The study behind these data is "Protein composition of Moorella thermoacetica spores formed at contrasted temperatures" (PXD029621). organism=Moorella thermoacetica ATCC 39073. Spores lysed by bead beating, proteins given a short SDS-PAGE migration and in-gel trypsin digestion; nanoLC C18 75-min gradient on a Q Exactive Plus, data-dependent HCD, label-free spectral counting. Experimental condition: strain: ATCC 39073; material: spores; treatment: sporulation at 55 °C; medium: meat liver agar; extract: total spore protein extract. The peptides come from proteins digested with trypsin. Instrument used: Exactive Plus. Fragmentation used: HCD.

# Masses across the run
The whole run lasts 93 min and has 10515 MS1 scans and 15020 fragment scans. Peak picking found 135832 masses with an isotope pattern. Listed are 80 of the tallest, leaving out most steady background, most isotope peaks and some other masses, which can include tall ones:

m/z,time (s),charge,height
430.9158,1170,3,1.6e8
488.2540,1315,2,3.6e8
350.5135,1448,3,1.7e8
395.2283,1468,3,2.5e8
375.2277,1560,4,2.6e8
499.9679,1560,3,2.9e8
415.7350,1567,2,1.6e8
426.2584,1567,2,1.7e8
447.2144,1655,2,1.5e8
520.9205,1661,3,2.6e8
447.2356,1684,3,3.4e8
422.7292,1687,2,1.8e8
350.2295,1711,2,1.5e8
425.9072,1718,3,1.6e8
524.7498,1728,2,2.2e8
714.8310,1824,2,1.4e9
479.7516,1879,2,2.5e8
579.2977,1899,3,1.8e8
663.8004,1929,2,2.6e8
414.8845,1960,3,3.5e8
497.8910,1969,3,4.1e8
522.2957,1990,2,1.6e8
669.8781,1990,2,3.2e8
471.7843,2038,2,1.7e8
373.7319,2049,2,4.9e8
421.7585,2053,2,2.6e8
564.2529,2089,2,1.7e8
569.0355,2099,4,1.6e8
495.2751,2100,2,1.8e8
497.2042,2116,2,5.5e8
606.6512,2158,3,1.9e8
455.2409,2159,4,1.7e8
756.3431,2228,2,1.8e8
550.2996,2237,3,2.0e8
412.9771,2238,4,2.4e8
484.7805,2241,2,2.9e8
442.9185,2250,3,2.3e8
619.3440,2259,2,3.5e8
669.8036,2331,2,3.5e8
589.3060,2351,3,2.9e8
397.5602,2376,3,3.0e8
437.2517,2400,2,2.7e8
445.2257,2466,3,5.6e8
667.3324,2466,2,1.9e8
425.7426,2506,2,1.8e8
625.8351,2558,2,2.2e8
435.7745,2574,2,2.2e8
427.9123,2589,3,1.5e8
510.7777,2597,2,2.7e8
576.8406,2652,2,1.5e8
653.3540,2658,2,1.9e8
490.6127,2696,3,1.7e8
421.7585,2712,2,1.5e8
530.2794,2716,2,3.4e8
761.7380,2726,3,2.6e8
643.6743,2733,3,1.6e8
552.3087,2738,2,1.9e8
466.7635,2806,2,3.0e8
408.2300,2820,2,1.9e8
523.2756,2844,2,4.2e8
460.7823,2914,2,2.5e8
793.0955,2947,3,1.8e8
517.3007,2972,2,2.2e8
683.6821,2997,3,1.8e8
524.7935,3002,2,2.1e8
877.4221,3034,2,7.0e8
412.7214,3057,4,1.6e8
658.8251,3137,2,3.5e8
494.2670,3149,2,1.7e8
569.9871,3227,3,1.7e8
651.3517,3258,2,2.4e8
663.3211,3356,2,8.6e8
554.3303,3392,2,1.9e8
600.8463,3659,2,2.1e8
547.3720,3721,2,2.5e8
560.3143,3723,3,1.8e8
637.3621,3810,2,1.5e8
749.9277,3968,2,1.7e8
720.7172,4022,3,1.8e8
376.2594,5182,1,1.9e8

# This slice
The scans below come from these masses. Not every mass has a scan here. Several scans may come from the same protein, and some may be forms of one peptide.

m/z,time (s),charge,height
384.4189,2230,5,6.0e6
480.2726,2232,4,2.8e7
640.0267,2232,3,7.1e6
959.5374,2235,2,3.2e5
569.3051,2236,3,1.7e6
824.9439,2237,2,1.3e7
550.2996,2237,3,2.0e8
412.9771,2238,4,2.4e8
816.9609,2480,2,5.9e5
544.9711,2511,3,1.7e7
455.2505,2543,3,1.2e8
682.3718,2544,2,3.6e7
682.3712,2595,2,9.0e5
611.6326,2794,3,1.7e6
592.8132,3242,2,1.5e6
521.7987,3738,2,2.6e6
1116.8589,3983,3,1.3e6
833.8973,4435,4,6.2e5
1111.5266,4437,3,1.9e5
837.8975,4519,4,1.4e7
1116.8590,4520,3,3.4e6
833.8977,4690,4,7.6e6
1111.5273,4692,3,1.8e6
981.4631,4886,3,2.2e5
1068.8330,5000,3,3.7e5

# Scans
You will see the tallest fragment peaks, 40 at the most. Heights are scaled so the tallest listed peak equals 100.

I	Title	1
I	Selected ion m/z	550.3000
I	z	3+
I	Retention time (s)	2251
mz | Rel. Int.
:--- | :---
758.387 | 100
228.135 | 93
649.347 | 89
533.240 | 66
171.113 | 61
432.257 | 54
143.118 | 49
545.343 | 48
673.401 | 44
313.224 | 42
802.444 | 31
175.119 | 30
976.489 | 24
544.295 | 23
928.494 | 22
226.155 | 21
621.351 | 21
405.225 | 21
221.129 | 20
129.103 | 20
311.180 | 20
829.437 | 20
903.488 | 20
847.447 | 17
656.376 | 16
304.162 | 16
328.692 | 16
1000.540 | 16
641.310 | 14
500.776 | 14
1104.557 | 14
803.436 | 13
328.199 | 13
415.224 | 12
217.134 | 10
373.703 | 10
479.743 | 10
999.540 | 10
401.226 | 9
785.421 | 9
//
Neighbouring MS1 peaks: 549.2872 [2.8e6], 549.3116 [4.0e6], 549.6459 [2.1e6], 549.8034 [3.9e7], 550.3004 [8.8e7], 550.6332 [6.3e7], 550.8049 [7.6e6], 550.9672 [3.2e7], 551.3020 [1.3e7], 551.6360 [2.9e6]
Leading candidate: TFRPFPTEQIKER
Estimated probability: 99%
Close rivals: -
Source protein: Oxalate oxidoreductase subunit alpha (Moth_1592, Q2RI41)
Identified fragments:
- 175.119: y1
- 221.129: a2
- 304.162: y2
- 328.199: y5-H2O^2+
- 328.692: y5-NH3^2+
- 373.703: b6^2+
- 405.225: b3
- 432.257: y3
- 479.743: b8-H2O^2+
- 500.776: y8^2+
- 544.295: precursor-H2O^3+
- 545.343: y4
- 621.351: a5
- 649.347: b5
- 656.376: y5-NH3
- 673.401: y5
- 785.421: y6-NH3
- 802.444: y6
- 829.437: b7-H2O
- 847.447: b7
- 903.488: y7
- 976.489: b8
- 1000.540: y8
- 1104.557: b9
Likely interfering peptide: VAGLPKPTGC[+57.0215]V (2+), giving b2 171.113, b3 228.135, y5 533.240, y7 758.387, y9 928.494

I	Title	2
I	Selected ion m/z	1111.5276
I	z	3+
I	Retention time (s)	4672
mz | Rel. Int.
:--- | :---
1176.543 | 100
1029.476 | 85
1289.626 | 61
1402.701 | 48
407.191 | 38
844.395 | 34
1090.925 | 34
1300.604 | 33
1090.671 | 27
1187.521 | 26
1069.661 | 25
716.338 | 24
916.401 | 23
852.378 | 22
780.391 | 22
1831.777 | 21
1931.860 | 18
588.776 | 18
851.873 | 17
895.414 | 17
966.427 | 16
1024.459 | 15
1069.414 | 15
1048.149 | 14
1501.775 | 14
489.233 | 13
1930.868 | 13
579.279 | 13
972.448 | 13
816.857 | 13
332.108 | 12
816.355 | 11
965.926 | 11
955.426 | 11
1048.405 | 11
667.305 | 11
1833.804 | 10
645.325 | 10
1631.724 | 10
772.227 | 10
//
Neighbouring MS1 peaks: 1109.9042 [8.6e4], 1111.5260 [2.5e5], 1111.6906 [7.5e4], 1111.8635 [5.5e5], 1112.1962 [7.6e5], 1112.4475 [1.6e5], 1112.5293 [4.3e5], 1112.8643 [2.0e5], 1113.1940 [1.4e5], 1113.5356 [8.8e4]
Leading candidate: KYDPYLDEYLTDDAEVIIFGQGAHMETAK
Estimated probability: 99%
Close rivals: -
Source protein: Oxalate oxidoreductase subunit alpha (Moth_1592, Q2RI41)
Identified fragments:
- 332.108: internal-TDD
- 407.191: b3
- 489.233: internal-DPYL
- 579.279: y5
- 588.776: y11^2+
- 667.305: b5
- 716.338: y6
- 780.391: b6
- 816.355: b13^2+
- 816.857: b13^2+ isotope
- 844.395: y8
- 851.873: b14^2+
- 852.378: b14^2+ isotope
- 895.414: b7
- 916.401: b15^2+
- 955.426: y9-NH3
- 965.926: b16^2+
- 966.427: b16^2+ isotope
- 972.448: y9
- 1024.459: b8
- 1029.476: y10
- 1176.543: y11
- 1187.521: b9
- 1289.626: y12
- 1300.604: b10
- 1402.701: y13
- 1501.775: y14
- 1831.777: b15
- 1930.868: b16
- 1931.860: b16 isotope

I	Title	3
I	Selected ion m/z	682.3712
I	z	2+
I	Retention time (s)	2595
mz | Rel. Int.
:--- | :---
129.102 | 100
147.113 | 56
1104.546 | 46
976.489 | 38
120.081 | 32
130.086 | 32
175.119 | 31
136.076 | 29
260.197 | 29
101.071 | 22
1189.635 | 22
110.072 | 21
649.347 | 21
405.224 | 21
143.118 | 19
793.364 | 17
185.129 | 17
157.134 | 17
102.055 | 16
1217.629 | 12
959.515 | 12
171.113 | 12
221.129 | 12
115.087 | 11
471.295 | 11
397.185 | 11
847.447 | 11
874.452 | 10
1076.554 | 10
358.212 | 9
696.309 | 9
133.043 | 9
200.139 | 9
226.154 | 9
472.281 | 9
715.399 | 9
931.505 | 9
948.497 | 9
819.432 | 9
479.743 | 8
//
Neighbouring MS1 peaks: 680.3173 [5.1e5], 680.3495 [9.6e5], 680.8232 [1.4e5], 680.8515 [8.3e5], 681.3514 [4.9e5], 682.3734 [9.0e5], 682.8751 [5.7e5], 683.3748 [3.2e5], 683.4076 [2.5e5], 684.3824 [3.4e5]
Relative to scan 1, the neutral mass is about 285.15 Da lighter. Recurring here: scan 1's b3, b5, b7, b8 and b9. Moved by the same mass: scan 1's y3 to 147.113 (y1 here), y4 to 260.197 (y2 here), y8 to 715.399 (y6 here).
Leading candidate: TFRPFPTEQIK
Estimated probability: 99%
Close rivals: -
Source protein: Oxalate oxidoreductase subunit alpha (Moth_1592, Q2RI41)
Identified fragments:
- 101.071: immonium Q
- 102.055: immonium E
- 120.081: immonium F
- 129.102: y1-H2O
- 130.086: y1-NH3
- 147.113: y1
- 221.129: a2
- 260.197: y2
- 405.224: b3
- 479.743: b8-H2O^2+
- 649.347: b5
- 715.399: y6
- 847.447: b7
- 948.497: a8
- 959.515: y8
- 976.489: b8
- 1076.554: a9
- 1104.546: b9
- 1189.635: a10
- 1217.629: b10

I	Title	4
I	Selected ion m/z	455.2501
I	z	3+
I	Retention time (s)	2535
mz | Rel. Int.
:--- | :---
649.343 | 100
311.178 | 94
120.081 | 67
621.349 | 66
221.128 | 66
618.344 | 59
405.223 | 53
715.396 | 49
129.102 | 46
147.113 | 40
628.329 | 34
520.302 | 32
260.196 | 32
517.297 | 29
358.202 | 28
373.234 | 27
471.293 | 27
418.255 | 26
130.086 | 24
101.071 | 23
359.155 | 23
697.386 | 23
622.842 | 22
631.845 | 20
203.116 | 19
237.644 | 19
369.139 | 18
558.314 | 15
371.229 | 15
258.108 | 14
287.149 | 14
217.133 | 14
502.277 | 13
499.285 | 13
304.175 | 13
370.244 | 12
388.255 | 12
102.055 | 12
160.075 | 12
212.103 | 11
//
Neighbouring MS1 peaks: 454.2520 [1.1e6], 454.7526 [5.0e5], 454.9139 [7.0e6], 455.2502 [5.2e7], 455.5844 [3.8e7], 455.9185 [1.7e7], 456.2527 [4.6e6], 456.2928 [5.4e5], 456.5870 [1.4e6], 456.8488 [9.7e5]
Same neutral mass as scan 3, in a different charge state. Recurring here: that scan's b3, b5, y1, y2 and y6.
Leading candidate: TFRPFPTEQIK
Estimated probability: 99%
Close rivals: -
Source protein: Oxalate oxidoreductase subunit alpha (Moth_1592, Q2RI41)
Identified fragments:
- 101.071: immonium Q
- 102.055: immonium E
- 120.081: immonium F
- 129.102: y1-H2O
- 130.086: y1-NH3
- 147.113: y1
- 203.116: b3^2+
- 221.128: a2
- 258.108: internal-EQ
- 260.196: y2
- 304.175: internal-FR
- 358.202: y6^2+
- 359.155: internal-TEQ
- 370.244: y3-H2O
- 371.229: y3-NH3
- 388.255: y3
- 405.223: b3
- 499.285: y4-H2O
- 502.277: b4
- 517.297: y4
- 558.314: y9^2+
- 618.344: y5
- 621.349: a5
- 622.842: y10-H2O^2+
- 631.845: y10^2+
- 649.343: b5
- 697.386: y6-H2O
- 715.396: y6

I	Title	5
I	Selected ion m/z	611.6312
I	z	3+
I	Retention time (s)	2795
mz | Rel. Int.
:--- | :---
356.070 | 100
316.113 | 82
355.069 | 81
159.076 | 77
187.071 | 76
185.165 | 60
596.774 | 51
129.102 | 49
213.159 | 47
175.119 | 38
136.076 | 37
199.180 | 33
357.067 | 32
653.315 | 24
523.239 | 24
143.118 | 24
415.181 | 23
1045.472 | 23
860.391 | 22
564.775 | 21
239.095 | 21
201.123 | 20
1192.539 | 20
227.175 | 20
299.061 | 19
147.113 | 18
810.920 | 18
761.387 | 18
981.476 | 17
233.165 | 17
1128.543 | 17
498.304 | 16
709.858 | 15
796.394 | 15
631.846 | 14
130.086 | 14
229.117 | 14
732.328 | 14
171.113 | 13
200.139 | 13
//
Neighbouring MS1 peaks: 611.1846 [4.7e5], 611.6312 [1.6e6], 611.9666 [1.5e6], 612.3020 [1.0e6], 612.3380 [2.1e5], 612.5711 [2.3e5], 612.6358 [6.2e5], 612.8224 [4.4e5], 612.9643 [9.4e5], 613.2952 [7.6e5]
Leading candidate: DAEVIIFGQGAHM[+15.9949]ETAK
Estimated probability: 90%
Close rivals: DAEVIIFGQGAH[+15.9949]METAK, probability 10%
Source protein: Oxalate oxidoreductase subunit alpha (Moth_1592, Q2RI41)
Identified fragments for the leading candidate:
- 129.102: y1-H2O
- 130.086: y1-NH3
- 147.113: y1
- 159.076: a2
- 185.165: internal-VI-CO
- 187.071: b2
- 199.180: internal-II-CO
- 200.139: y2-H2O
- 201.123: y2-NH3
- 213.159: internal-VI
- 227.175: internal-II
- 229.117: internal-EV
- 316.113: b3
- 415.181: b4
- 523.239: y10^2+
- 564.775: y11-CH4SO^2+
- 596.774: y11^2+
- 653.315: y12^2+
- 709.858: y13^2+
- 732.328: y6
- 796.394: y8-CH4SO
- 860.391: y8
- 981.476: y10-CH4SO
- 1045.472: y10
- 1128.543: y11-CH4SO
- 1192.539: y11

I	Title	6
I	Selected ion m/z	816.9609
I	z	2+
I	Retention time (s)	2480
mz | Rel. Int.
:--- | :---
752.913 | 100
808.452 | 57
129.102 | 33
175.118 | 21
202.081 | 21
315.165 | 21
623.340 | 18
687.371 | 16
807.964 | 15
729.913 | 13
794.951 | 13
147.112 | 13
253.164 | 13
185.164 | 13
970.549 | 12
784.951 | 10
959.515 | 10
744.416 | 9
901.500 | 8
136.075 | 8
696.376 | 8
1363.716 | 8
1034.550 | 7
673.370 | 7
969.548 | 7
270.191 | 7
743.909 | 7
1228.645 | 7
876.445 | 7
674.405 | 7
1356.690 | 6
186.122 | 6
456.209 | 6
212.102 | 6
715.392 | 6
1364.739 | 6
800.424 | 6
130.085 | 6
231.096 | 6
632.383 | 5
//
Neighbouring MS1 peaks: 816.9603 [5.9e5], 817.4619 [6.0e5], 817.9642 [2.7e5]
Compared with scan 4, this peptide measures about 269.18 Da heavier. Shared peaks include scan 4's y1 and y6. Shifted by that mass: scan 4's b3 to 674.405 (b5 here).
Leading candidate: LRTFRPFPTEQIK
Estimated probability: 99%
Close rivals: -
Source protein: Oxalate oxidoreductase subunit alpha (Moth_1592, Q2RI41)
Identified fragments:
- 129.102: y1-H2O
- 130.085: y1-NH3
- 147.112: y1
- 253.164: b2-NH3
- 270.191: b2
- 456.209: internal-PTEQ
- 623.340: b10^2+
- 673.370: y11-H2O^2+
- 674.405: b5
- 687.371: b11^2+
- 715.392: y6
- 743.909: b12^2+
- 744.416: b12^2+ isotope
- 807.964: precursor-H2O^2+
- 808.452: precursor-NH3^2+
- 901.500: b7-NH3
- 959.515: y8
- 1228.645: b10-NH3
- 1356.690: b11-NH3
- 1363.716: y11

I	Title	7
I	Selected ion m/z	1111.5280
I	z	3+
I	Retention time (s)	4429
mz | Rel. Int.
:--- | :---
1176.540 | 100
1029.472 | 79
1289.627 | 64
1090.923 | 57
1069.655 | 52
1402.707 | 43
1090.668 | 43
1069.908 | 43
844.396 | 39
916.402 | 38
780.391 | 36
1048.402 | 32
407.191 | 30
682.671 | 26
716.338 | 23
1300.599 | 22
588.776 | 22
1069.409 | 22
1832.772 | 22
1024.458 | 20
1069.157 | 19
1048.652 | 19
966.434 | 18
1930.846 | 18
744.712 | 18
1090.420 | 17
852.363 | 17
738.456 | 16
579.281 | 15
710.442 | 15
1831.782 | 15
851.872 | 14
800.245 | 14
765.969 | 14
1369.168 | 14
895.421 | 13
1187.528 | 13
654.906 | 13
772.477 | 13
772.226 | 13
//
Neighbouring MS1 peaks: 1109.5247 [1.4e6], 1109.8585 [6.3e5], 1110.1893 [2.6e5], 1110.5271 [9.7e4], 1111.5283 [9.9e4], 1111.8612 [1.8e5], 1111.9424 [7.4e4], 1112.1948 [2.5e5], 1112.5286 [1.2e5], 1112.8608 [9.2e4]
The same precursor as scan 2, but 4 min earlier. Shared peaks include scan 2's y5, y6, y8, y10, y11, y11^2+, y12 and y13.
Leading candidate: KYDPYLDEYLTDDAEVIIFGQGAHMETAK
Estimated probability: 99%
Close rivals: -
Source protein: Oxalate oxidoreductase subunit alpha (Moth_1592, Q2RI41)
Identified fragments:
- 407.191: b3
- 579.281: y5
- 588.776: y11^2+
- 716.338: y6
- 780.391: b6
- 844.396: y8
- 851.872: b14^2+
- 895.421: b7
- 916.402: b15^2+
- 1024.458: b8
- 1029.472: y10
- 1176.540: y11
- 1187.528: b9
- 1289.627: y12
- 1300.599: b10
- 1402.707: y13
- 1831.782: b15
- 1832.772: b15 isotope
- 1930.846: b16

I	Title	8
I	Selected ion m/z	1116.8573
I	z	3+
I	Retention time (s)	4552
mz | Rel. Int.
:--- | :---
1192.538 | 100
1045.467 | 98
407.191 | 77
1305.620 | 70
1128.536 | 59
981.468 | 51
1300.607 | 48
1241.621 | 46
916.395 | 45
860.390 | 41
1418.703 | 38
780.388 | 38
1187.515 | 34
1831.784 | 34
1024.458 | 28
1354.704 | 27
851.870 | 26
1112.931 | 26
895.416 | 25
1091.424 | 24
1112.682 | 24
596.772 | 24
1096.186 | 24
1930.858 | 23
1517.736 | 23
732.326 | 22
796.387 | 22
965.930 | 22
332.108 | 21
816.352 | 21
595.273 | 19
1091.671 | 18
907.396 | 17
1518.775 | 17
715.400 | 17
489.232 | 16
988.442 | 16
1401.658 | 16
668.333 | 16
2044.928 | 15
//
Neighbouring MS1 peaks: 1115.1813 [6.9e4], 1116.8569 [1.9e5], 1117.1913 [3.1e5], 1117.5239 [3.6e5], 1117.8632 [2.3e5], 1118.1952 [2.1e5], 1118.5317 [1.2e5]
Relative to scan 7, this peptide measures about 15.99 Da heavier. Shared peaks include that scan's b7, b8, b9, b10, b14^2+, b15, b15^2+ and b16. Shifted by that mass: scan 7's y5 to 595.273, y6 to 732.326, y8 to 860.390, y10 to 1045.467, y11 to 1192.538.
Leading candidate: KYDPYLDEYLTDDAEVIIFGQGAHM[+15.9949]ETAK
Estimated probability: 99%
Close rivals: -
Source protein: Oxalate oxidoreductase subunit alpha (Moth_1592, Q2RI41)
Identified fragments:
- 332.108: internal-TDD
- 407.191: b3
- 489.232: internal-DPYL
- 595.273: y5
- 596.772: y11^2+
- 668.333: y6-CH4SO
- 732.326: y6
- 780.388: b6
- 796.387: y8-CH4SO
- 816.352: b13^2+
- 851.870: b14^2+
- 860.390: y8
- 895.416: b7
- 907.396: b15-H2O^2+
- 916.395: b15^2+
- 965.930: b16^2+
- 981.468: y10-CH4SO
- 988.442: y9
- 1024.458: b8
- 1045.467: y10
- 1128.536: y11-CH4SO
- 1187.515: b9
- 1192.538: y11
- 1241.621: y12-CH4SO
- 1300.607: b10
- 1305.620: y12
- 1354.704: y13-CH4SO
- 1401.658: b11
- 1418.703: y13
- 1831.784: b15
- 1930.858: b16

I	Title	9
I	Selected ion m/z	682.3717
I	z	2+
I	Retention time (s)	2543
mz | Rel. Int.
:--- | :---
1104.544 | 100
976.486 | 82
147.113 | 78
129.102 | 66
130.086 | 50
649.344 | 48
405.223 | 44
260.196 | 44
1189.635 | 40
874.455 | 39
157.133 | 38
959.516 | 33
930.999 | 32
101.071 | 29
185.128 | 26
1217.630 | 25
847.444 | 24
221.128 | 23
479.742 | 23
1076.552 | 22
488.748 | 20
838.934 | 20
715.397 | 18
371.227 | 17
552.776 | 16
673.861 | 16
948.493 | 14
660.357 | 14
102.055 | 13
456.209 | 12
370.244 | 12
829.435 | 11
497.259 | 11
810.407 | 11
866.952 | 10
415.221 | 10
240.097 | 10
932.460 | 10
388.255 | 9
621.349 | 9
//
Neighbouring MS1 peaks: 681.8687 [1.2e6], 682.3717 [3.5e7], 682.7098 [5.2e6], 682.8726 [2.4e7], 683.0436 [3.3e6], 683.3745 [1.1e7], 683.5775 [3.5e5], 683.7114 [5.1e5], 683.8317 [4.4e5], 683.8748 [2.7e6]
Same neutral mass as scan 4, at another charge and at about the same time. Recurring here: that scan's b3, b5, y1, y2, y3 and y6.
Leading candidate: TFRPFPTEQIK
Estimated probability: 99%
Close rivals: -
Source protein: Oxalate oxidoreductase subunit alpha (Moth_1592, Q2RI41)
Identified fragments:
- 101.071: immonium Q
- 102.055: immonium E
- 129.102: y1-H2O
- 130.086: y1-NH3
- 147.113: y1
- 221.128: a2
- 260.196: y2
- 370.244: y3-H2O
- 371.227: y3-NH3
- 388.255: y3
- 405.223: b3
- 415.221: b7-H2O^2+
- 456.209: internal-PTEQ
- 479.742: b8-H2O^2+
- 488.748: b8^2+
- 552.776: b9^2+
- 621.349: a5
- 649.344: b5
- 673.861: precursor-NH3^2+
- 715.397: y6
- 829.435: b7-H2O
- 847.444: b7
- 948.493: a8
- 959.516: y8
- 976.486: b8
- 1076.552: a9
- 1104.544: b9
- 1189.635: a10
- 1217.630: b10

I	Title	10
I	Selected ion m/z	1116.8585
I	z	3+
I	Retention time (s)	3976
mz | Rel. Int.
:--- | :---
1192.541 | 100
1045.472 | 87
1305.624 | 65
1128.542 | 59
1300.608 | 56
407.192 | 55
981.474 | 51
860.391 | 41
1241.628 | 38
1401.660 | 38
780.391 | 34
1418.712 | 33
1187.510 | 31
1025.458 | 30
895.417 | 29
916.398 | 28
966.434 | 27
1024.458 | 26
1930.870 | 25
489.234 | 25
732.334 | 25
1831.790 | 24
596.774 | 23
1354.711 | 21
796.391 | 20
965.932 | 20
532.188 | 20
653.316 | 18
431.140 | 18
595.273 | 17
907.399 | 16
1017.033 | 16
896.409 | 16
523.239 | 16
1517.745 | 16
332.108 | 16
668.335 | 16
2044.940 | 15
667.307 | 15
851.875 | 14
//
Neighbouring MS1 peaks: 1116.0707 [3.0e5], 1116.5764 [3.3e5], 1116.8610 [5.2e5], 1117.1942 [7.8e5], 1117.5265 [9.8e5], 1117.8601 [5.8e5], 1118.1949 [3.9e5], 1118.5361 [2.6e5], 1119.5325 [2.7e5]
Same precursor as scan 8, but 10 min earlier. The peaks in common include scan 8's y5, y6, y8, y10, y11, y11^2+, y12 and y13.
Leading candidate: KYDPYLDEYLTDDAEVIIFGQGAHM[+15.9949]ETAK
Estimated probability: 99%
Close rivals: -
Source protein: Oxalate oxidoreductase subunit alpha (Moth_1592, Q2RI41)
Identified fragments:
- 332.108: internal-TDD
- 407.192: b3
- 431.140: internal-DDAE
- 489.234: internal-DPYL
- 523.239: y10^2+
- 595.273: y5
- 596.774: y11^2+
- 653.316: y12^2+
- 667.307: b5
- 668.335: y6-CH4SO
- 732.334: y6
- 780.391: b6
- 796.391: y8-CH4SO
- 851.875: b14^2+
- 860.391: y8
- 895.417: b7
- 907.399: b15-H2O^2+
- 916.398: b15^2+
- 965.932: b16^2+
- 966.434: b16^2+ isotope
- 981.474: y10-CH4SO
- 1024.458: b8
- 1025.458: b8 isotope
- 1045.472: y10
- 1128.542: y11-CH4SO
- 1192.541: y11
- 1241.628: y12-CH4SO
- 1300.608: b10
- 1305.624: y12
- 1354.711: y13-CH4SO
- 1401.660: b11
- 1418.712: y13
- 1831.790: b15
- 1930.870: b16

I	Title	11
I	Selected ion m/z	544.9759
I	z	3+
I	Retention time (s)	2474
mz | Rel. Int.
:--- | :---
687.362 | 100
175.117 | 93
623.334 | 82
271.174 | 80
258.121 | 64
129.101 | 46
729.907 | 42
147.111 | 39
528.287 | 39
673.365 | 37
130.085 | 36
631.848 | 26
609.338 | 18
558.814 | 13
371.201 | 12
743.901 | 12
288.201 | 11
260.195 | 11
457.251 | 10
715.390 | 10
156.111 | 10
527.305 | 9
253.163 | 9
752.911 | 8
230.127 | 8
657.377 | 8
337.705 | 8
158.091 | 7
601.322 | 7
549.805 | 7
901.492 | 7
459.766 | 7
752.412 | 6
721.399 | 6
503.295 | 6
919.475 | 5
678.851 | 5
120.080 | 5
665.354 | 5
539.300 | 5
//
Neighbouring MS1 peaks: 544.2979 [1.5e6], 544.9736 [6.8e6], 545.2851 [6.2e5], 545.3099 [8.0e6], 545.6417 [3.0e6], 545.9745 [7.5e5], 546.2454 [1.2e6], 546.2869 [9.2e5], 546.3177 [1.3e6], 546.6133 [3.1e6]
Same neutral mass as scan 6, in a different charge state and at about the same time. The peaks in common include scan 6's b10^2+, b11^2+, b12^2+, y1 and y6.
Leading candidate: LRTFRPFPTEQIK
Estimated probability: 90%
Close rivals: -
Source protein: Oxalate oxidoreductase subunit alpha (Moth_1592, Q2RI41)
Identified fragments:
- 120.080: immonium F
- 129.101: y1-H2O
- 130.085: y1-NH3
- 147.111: y1
- 253.163: b2-NH3
- 260.195: y2
- 337.705: b5^2+
- 459.766: b7^2+
- 539.300: precursor-NH3^3+
- 549.805: b9-H2O^2+
- 558.814: b9^2+
- 623.334: b10^2+
- 631.848: y10^2+
- 657.377: b5-NH3
- 673.365: y11-H2O^2+
- 678.851: b11-NH3^2+
- 687.362: b11^2+
- 715.390: y6
- 743.901: b12^2+
- 901.492: b7-NH3

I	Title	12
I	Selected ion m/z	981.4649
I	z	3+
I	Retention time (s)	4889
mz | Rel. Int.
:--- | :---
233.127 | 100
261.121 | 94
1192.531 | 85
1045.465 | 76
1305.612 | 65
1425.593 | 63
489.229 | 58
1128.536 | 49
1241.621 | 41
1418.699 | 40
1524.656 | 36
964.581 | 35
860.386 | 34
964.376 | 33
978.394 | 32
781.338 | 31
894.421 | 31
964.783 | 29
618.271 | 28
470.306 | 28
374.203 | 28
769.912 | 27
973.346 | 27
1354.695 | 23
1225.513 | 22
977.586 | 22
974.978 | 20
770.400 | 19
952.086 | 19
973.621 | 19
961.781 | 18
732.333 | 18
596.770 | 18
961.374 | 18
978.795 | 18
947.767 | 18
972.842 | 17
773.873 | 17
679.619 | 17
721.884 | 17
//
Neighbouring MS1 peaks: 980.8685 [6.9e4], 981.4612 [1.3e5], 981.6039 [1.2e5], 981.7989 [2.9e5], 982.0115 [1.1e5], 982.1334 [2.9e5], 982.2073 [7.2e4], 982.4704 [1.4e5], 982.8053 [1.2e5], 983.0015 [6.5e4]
Compared with scan 8, the neutral mass is about 406.18 Da lighter. Shared peaks include that scan's y6, y8, y10, y11, y11^2+, y12 and y13. Shifted by that mass: that scan's b6 to 374.203 (b3 here), b7 to 489.229 (b4 here), b8 to 618.271 (b5 here), b9 to 781.338 (b6 here), b10 to 894.421 (b7 here).
Leading candidate: PYLDEYLTDDAEVIIFGQGAHM[+15.9949]ETAK
Estimated probability: 90%
Close rivals: PYLDEYLTDDAEVIIFGQGAH[+15.9949]METAK, probability 10%
Source protein: Oxalate oxidoreductase subunit alpha (Moth_1592, Q2RI41)
Identified fragments for the leading candidate:
- 233.127: a2
- 261.121: b2
- 374.203: b3
- 489.229: b4
- 596.770: y11^2+
- 618.271: b5
- 732.333: y6
- 781.338: b6
- 860.386: y8
- 894.421: b7
- 1045.465: y10
- 1128.536: y11-CH4SO
- 1192.531: y11
- 1225.513: b10
- 1241.621: y12-CH4SO
- 1305.612: y12
- 1354.695: y13-CH4SO
- 1418.699: y13
- 1425.593: b12
- 1524.656: b13

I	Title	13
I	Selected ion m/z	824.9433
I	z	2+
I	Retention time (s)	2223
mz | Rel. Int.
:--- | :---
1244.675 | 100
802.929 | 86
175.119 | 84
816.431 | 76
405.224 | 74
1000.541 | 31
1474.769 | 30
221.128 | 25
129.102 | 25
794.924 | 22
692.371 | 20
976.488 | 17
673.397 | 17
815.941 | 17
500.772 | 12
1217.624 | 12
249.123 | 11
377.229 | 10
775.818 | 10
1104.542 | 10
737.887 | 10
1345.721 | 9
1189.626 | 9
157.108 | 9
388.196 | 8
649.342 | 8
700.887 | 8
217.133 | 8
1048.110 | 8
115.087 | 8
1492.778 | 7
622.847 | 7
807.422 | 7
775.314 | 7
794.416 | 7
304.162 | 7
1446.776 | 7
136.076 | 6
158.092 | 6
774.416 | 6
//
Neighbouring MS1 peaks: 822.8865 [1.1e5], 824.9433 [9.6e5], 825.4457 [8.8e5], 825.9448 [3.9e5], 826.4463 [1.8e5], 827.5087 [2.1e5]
Same neutral mass as scan 1, in a different charge state and at about the same time. Recurring here: scan 1's b5, b8, b9, y1, y2, y5, y8 and y8^2+.
Leading candidate: TFRPFPTEQIKER
Estimated probability: 99%
Close rivals: -
Source protein: Oxalate oxidoreductase subunit alpha (Moth_1592, Q2RI41)
Identified fragments:
- 157.108: y1-H2O
- 158.092: y1-NH3
- 175.119: y1
- 221.128: a2
- 249.123: b2
- 304.162: y2
- 377.229: a3
- 388.196: b3-NH3
- 405.224: b3
- 500.772: y8^2+
- 649.342: b5
- 673.397: y5
- 692.371: y11-NH3^2+
- 700.887: y11^2+
- 737.887: b12^2+
- 774.416: y12^2+
- 815.941: precursor-H2O^2+
- 816.431: precursor-NH3^2+
- 976.488: b8
- 1000.541: y8
- 1104.542: b9
- 1217.624: b10
- 1244.675: y10
- 1345.721: b11
- 1446.776: a12
- 1474.769: b12

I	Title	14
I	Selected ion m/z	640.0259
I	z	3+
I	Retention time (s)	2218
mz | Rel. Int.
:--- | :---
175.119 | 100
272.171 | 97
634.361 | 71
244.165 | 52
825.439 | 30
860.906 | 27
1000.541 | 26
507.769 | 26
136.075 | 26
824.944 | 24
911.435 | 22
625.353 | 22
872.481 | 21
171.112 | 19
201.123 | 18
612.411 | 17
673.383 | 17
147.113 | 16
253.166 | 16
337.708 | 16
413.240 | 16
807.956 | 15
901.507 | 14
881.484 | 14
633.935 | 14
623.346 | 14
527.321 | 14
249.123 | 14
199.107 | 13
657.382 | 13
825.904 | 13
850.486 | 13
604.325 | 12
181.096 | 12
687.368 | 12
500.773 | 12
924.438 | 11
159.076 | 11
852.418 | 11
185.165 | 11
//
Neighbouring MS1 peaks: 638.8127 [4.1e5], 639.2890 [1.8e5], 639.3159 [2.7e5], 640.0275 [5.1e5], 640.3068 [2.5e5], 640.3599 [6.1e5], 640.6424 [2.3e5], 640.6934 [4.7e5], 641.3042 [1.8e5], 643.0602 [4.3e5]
Relative to scan 1, the neutral mass is about 269.18 Da heavier. The peaks in common include that scan's y1, y8 and y8^2+.
Leading candidate: LRTFRPFPTEQIKER
Estimated probability: 99%
Close rivals: -
Source protein: Oxalate oxidoreductase subunit alpha (Moth_1592, Q2RI41)
Identified fragments:
- 175.119: y1
- 253.166: b2-NH3
- 337.708: b5^2+
- 500.773: y8^2+
- 623.346: b10^2+
- 657.382: b5-NH3
- 687.368: b11^2+
- 807.956: b13^2+
- 824.944: y13^2+
- 825.439: y13^2+ isotope
- 872.481: b14^2+
- 901.507: b7-NH3
- 1000.541: y8

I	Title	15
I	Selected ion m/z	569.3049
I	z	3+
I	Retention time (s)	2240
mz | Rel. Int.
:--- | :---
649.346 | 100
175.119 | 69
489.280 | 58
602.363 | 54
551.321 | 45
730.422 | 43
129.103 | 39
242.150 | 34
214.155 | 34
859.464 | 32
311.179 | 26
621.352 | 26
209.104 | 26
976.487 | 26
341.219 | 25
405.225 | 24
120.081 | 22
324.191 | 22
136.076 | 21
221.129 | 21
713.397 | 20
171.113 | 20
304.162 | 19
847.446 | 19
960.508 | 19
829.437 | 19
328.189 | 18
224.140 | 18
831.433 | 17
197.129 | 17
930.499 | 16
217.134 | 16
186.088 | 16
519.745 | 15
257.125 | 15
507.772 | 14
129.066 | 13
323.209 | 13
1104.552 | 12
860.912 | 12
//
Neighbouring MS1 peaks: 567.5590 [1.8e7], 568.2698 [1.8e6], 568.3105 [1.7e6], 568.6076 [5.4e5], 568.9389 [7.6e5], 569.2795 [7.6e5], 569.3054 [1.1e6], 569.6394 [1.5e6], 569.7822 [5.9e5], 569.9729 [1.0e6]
Against scan 1, this peptide measures about 57.01 Da heavier. Recurring here: that scan's b3, b5, b7, b8, b9, y1 and y2. Moved by the same mass: that scan's y3 to 489.280, y4 to 602.363, y5 to 730.422, y6 to 859.464, y7 to 960.508.
Leading candidate: TFRPFPTEQIK[+57.0215]ER
Estimated probability: 70%
Close rivals: -
Source protein: Oxalate oxidoreductase subunit alpha (Moth_1592, Q2RI41), if the peptide is right
Identified fragments:
- 120.081: immonium F
- 175.119: y1
- 214.155: internal-QI-CO
- 221.129: a2
- 242.150: internal-QI
- 304.162: y2
- 405.225: b3
- 489.280: y3
- 602.363: y4
- 621.352: a5
- 649.346: b5
- 713.397: y5-NH3
- 730.422: y5
- 829.437: b7-H2O
- 847.446: b7
- 859.464: y6
- 960.508: y7
- 976.487: b8
- 1104.552: b9

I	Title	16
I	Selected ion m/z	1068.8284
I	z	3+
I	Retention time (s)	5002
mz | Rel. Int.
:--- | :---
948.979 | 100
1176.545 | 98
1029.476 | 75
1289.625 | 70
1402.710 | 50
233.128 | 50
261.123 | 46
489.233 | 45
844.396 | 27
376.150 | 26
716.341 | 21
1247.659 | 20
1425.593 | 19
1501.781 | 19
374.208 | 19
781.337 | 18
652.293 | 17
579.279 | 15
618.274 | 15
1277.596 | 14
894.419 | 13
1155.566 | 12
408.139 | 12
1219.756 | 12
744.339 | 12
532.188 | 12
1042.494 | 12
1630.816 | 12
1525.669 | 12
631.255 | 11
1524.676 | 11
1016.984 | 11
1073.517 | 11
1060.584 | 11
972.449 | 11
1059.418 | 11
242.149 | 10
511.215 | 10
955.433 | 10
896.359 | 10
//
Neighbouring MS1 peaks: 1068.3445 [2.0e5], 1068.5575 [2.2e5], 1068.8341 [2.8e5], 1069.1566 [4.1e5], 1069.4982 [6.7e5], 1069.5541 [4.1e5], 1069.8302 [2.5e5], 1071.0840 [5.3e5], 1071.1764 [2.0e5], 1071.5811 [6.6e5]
Relative to scan 2, the neutral mass is about 128.10 Da lighter. Recurring here: that scan's y6, y8, y9, y10, y11, y12, y13 and y14. Shifted by that mass: that scan's b6 to 652.293 (b5 here), b8 to 896.359 (b7 here), b9 to 1059.418 (b8 here).
Leading candidate: YDPYLDEYLTDDAEVIIFGQGAHMETAK
Estimated probability: 98%
Close rivals: -
Source protein: Oxalate oxidoreductase subunit alpha (Moth_1592, Q2RI41)
Identified fragments:
- 233.128: internal-PY-CO
- 261.123: internal-PY
- 374.208: internal-PYL
- 376.150: b3
- 408.139: internal-DEY
- 489.233: internal-DPYL
- 579.279: y5
- 618.274: internal-PYLDE
- 652.293: b5
- 716.341: y6
- 781.337: internal-PYLDEY
- 844.396: y8
- 896.359: b7
- 955.433: y9-NH3
- 972.449: y9
- 1016.984: y19^2+
- 1029.476: y10
- 1059.418: b8
- 1073.517: y20^2+
- 1176.545: y11
- 1289.625: y12
- 1402.710: y13
- 1501.781: y14
- 1630.816: y15

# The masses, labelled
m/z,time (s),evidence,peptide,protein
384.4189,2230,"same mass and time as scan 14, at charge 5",LRTFRPFPTEQIKER,Moth_1592
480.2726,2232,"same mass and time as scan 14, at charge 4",LRTFRPFPTEQIKER,Moth_1592
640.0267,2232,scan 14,LRTFRPFPTEQIKER,Moth_1592
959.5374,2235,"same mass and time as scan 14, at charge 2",LRTFRPFPTEQIKER,Moth_1592
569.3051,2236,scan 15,TFRPFPTEQIK[+57.0215]ER (uncertain),"Moth_1592, if the peptide is right"
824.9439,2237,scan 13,TFRPFPTEQIKER,Moth_1592
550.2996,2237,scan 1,TFRPFPTEQIKER,Moth_1592
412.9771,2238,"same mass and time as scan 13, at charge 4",TFRPFPTEQIKER,Moth_1592
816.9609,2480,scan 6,LRTFRPFPTEQIK,Moth_1592
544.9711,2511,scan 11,LRTFRPFPTEQIK,Moth_1592
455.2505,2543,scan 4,TFRPFPTEQIK,Moth_1592
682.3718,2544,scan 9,TFRPFPTEQIK,Moth_1592
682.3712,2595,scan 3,TFRPFPTEQIK,Moth_1592
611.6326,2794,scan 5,DAEVIIFGQGAHM[+15.9949]ETAK (site uncertain),Moth_1592
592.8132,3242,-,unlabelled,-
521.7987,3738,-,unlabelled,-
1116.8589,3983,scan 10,KYDPYLDEYLTDDAEVIIFGQGAHM[+15.9949]ETAK,Moth_1592
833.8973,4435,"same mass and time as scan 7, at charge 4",KYDPYLDEYLTDDAEVIIFGQGAHMETAK,Moth_1592
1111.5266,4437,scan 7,KYDPYLDEYLTDDAEVIIFGQGAHMETAK,Moth_1592
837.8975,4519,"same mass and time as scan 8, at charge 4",KYDPYLDEYLTDDAEVIIFGQGAHM[+15.9949]ETAK,Moth_1592
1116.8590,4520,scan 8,KYDPYLDEYLTDDAEVIIFGQGAHM[+15.9949]ETAK,Moth_1592
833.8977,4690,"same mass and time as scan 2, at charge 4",KYDPYLDEYLTDDAEVIIFGQGAHMETAK,Moth_1592
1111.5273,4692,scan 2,KYDPYLDEYLTDDAEVIIFGQGAHMETAK,Moth_1592
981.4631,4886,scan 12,PYLDEYLTDDAEVIIFGQGAHM[+15.9949]ETAK (site uncertain),Moth_1592
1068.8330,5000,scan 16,YDPYLDEYLTDDAEVIIFGQGAHMETAK,Moth_1592

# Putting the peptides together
- Scans 1, 2, 3, 4, 5, 6, 7, 8, 9, 10, 11, 12, 13, 14 and 16: 8 peptides of Oxalate oxidoreductase subunit alpha (Moth_1592, Q2RI41). These scans cover residues 249-277 and 295-309 of its 395 residues. Scan 15 may belong here too.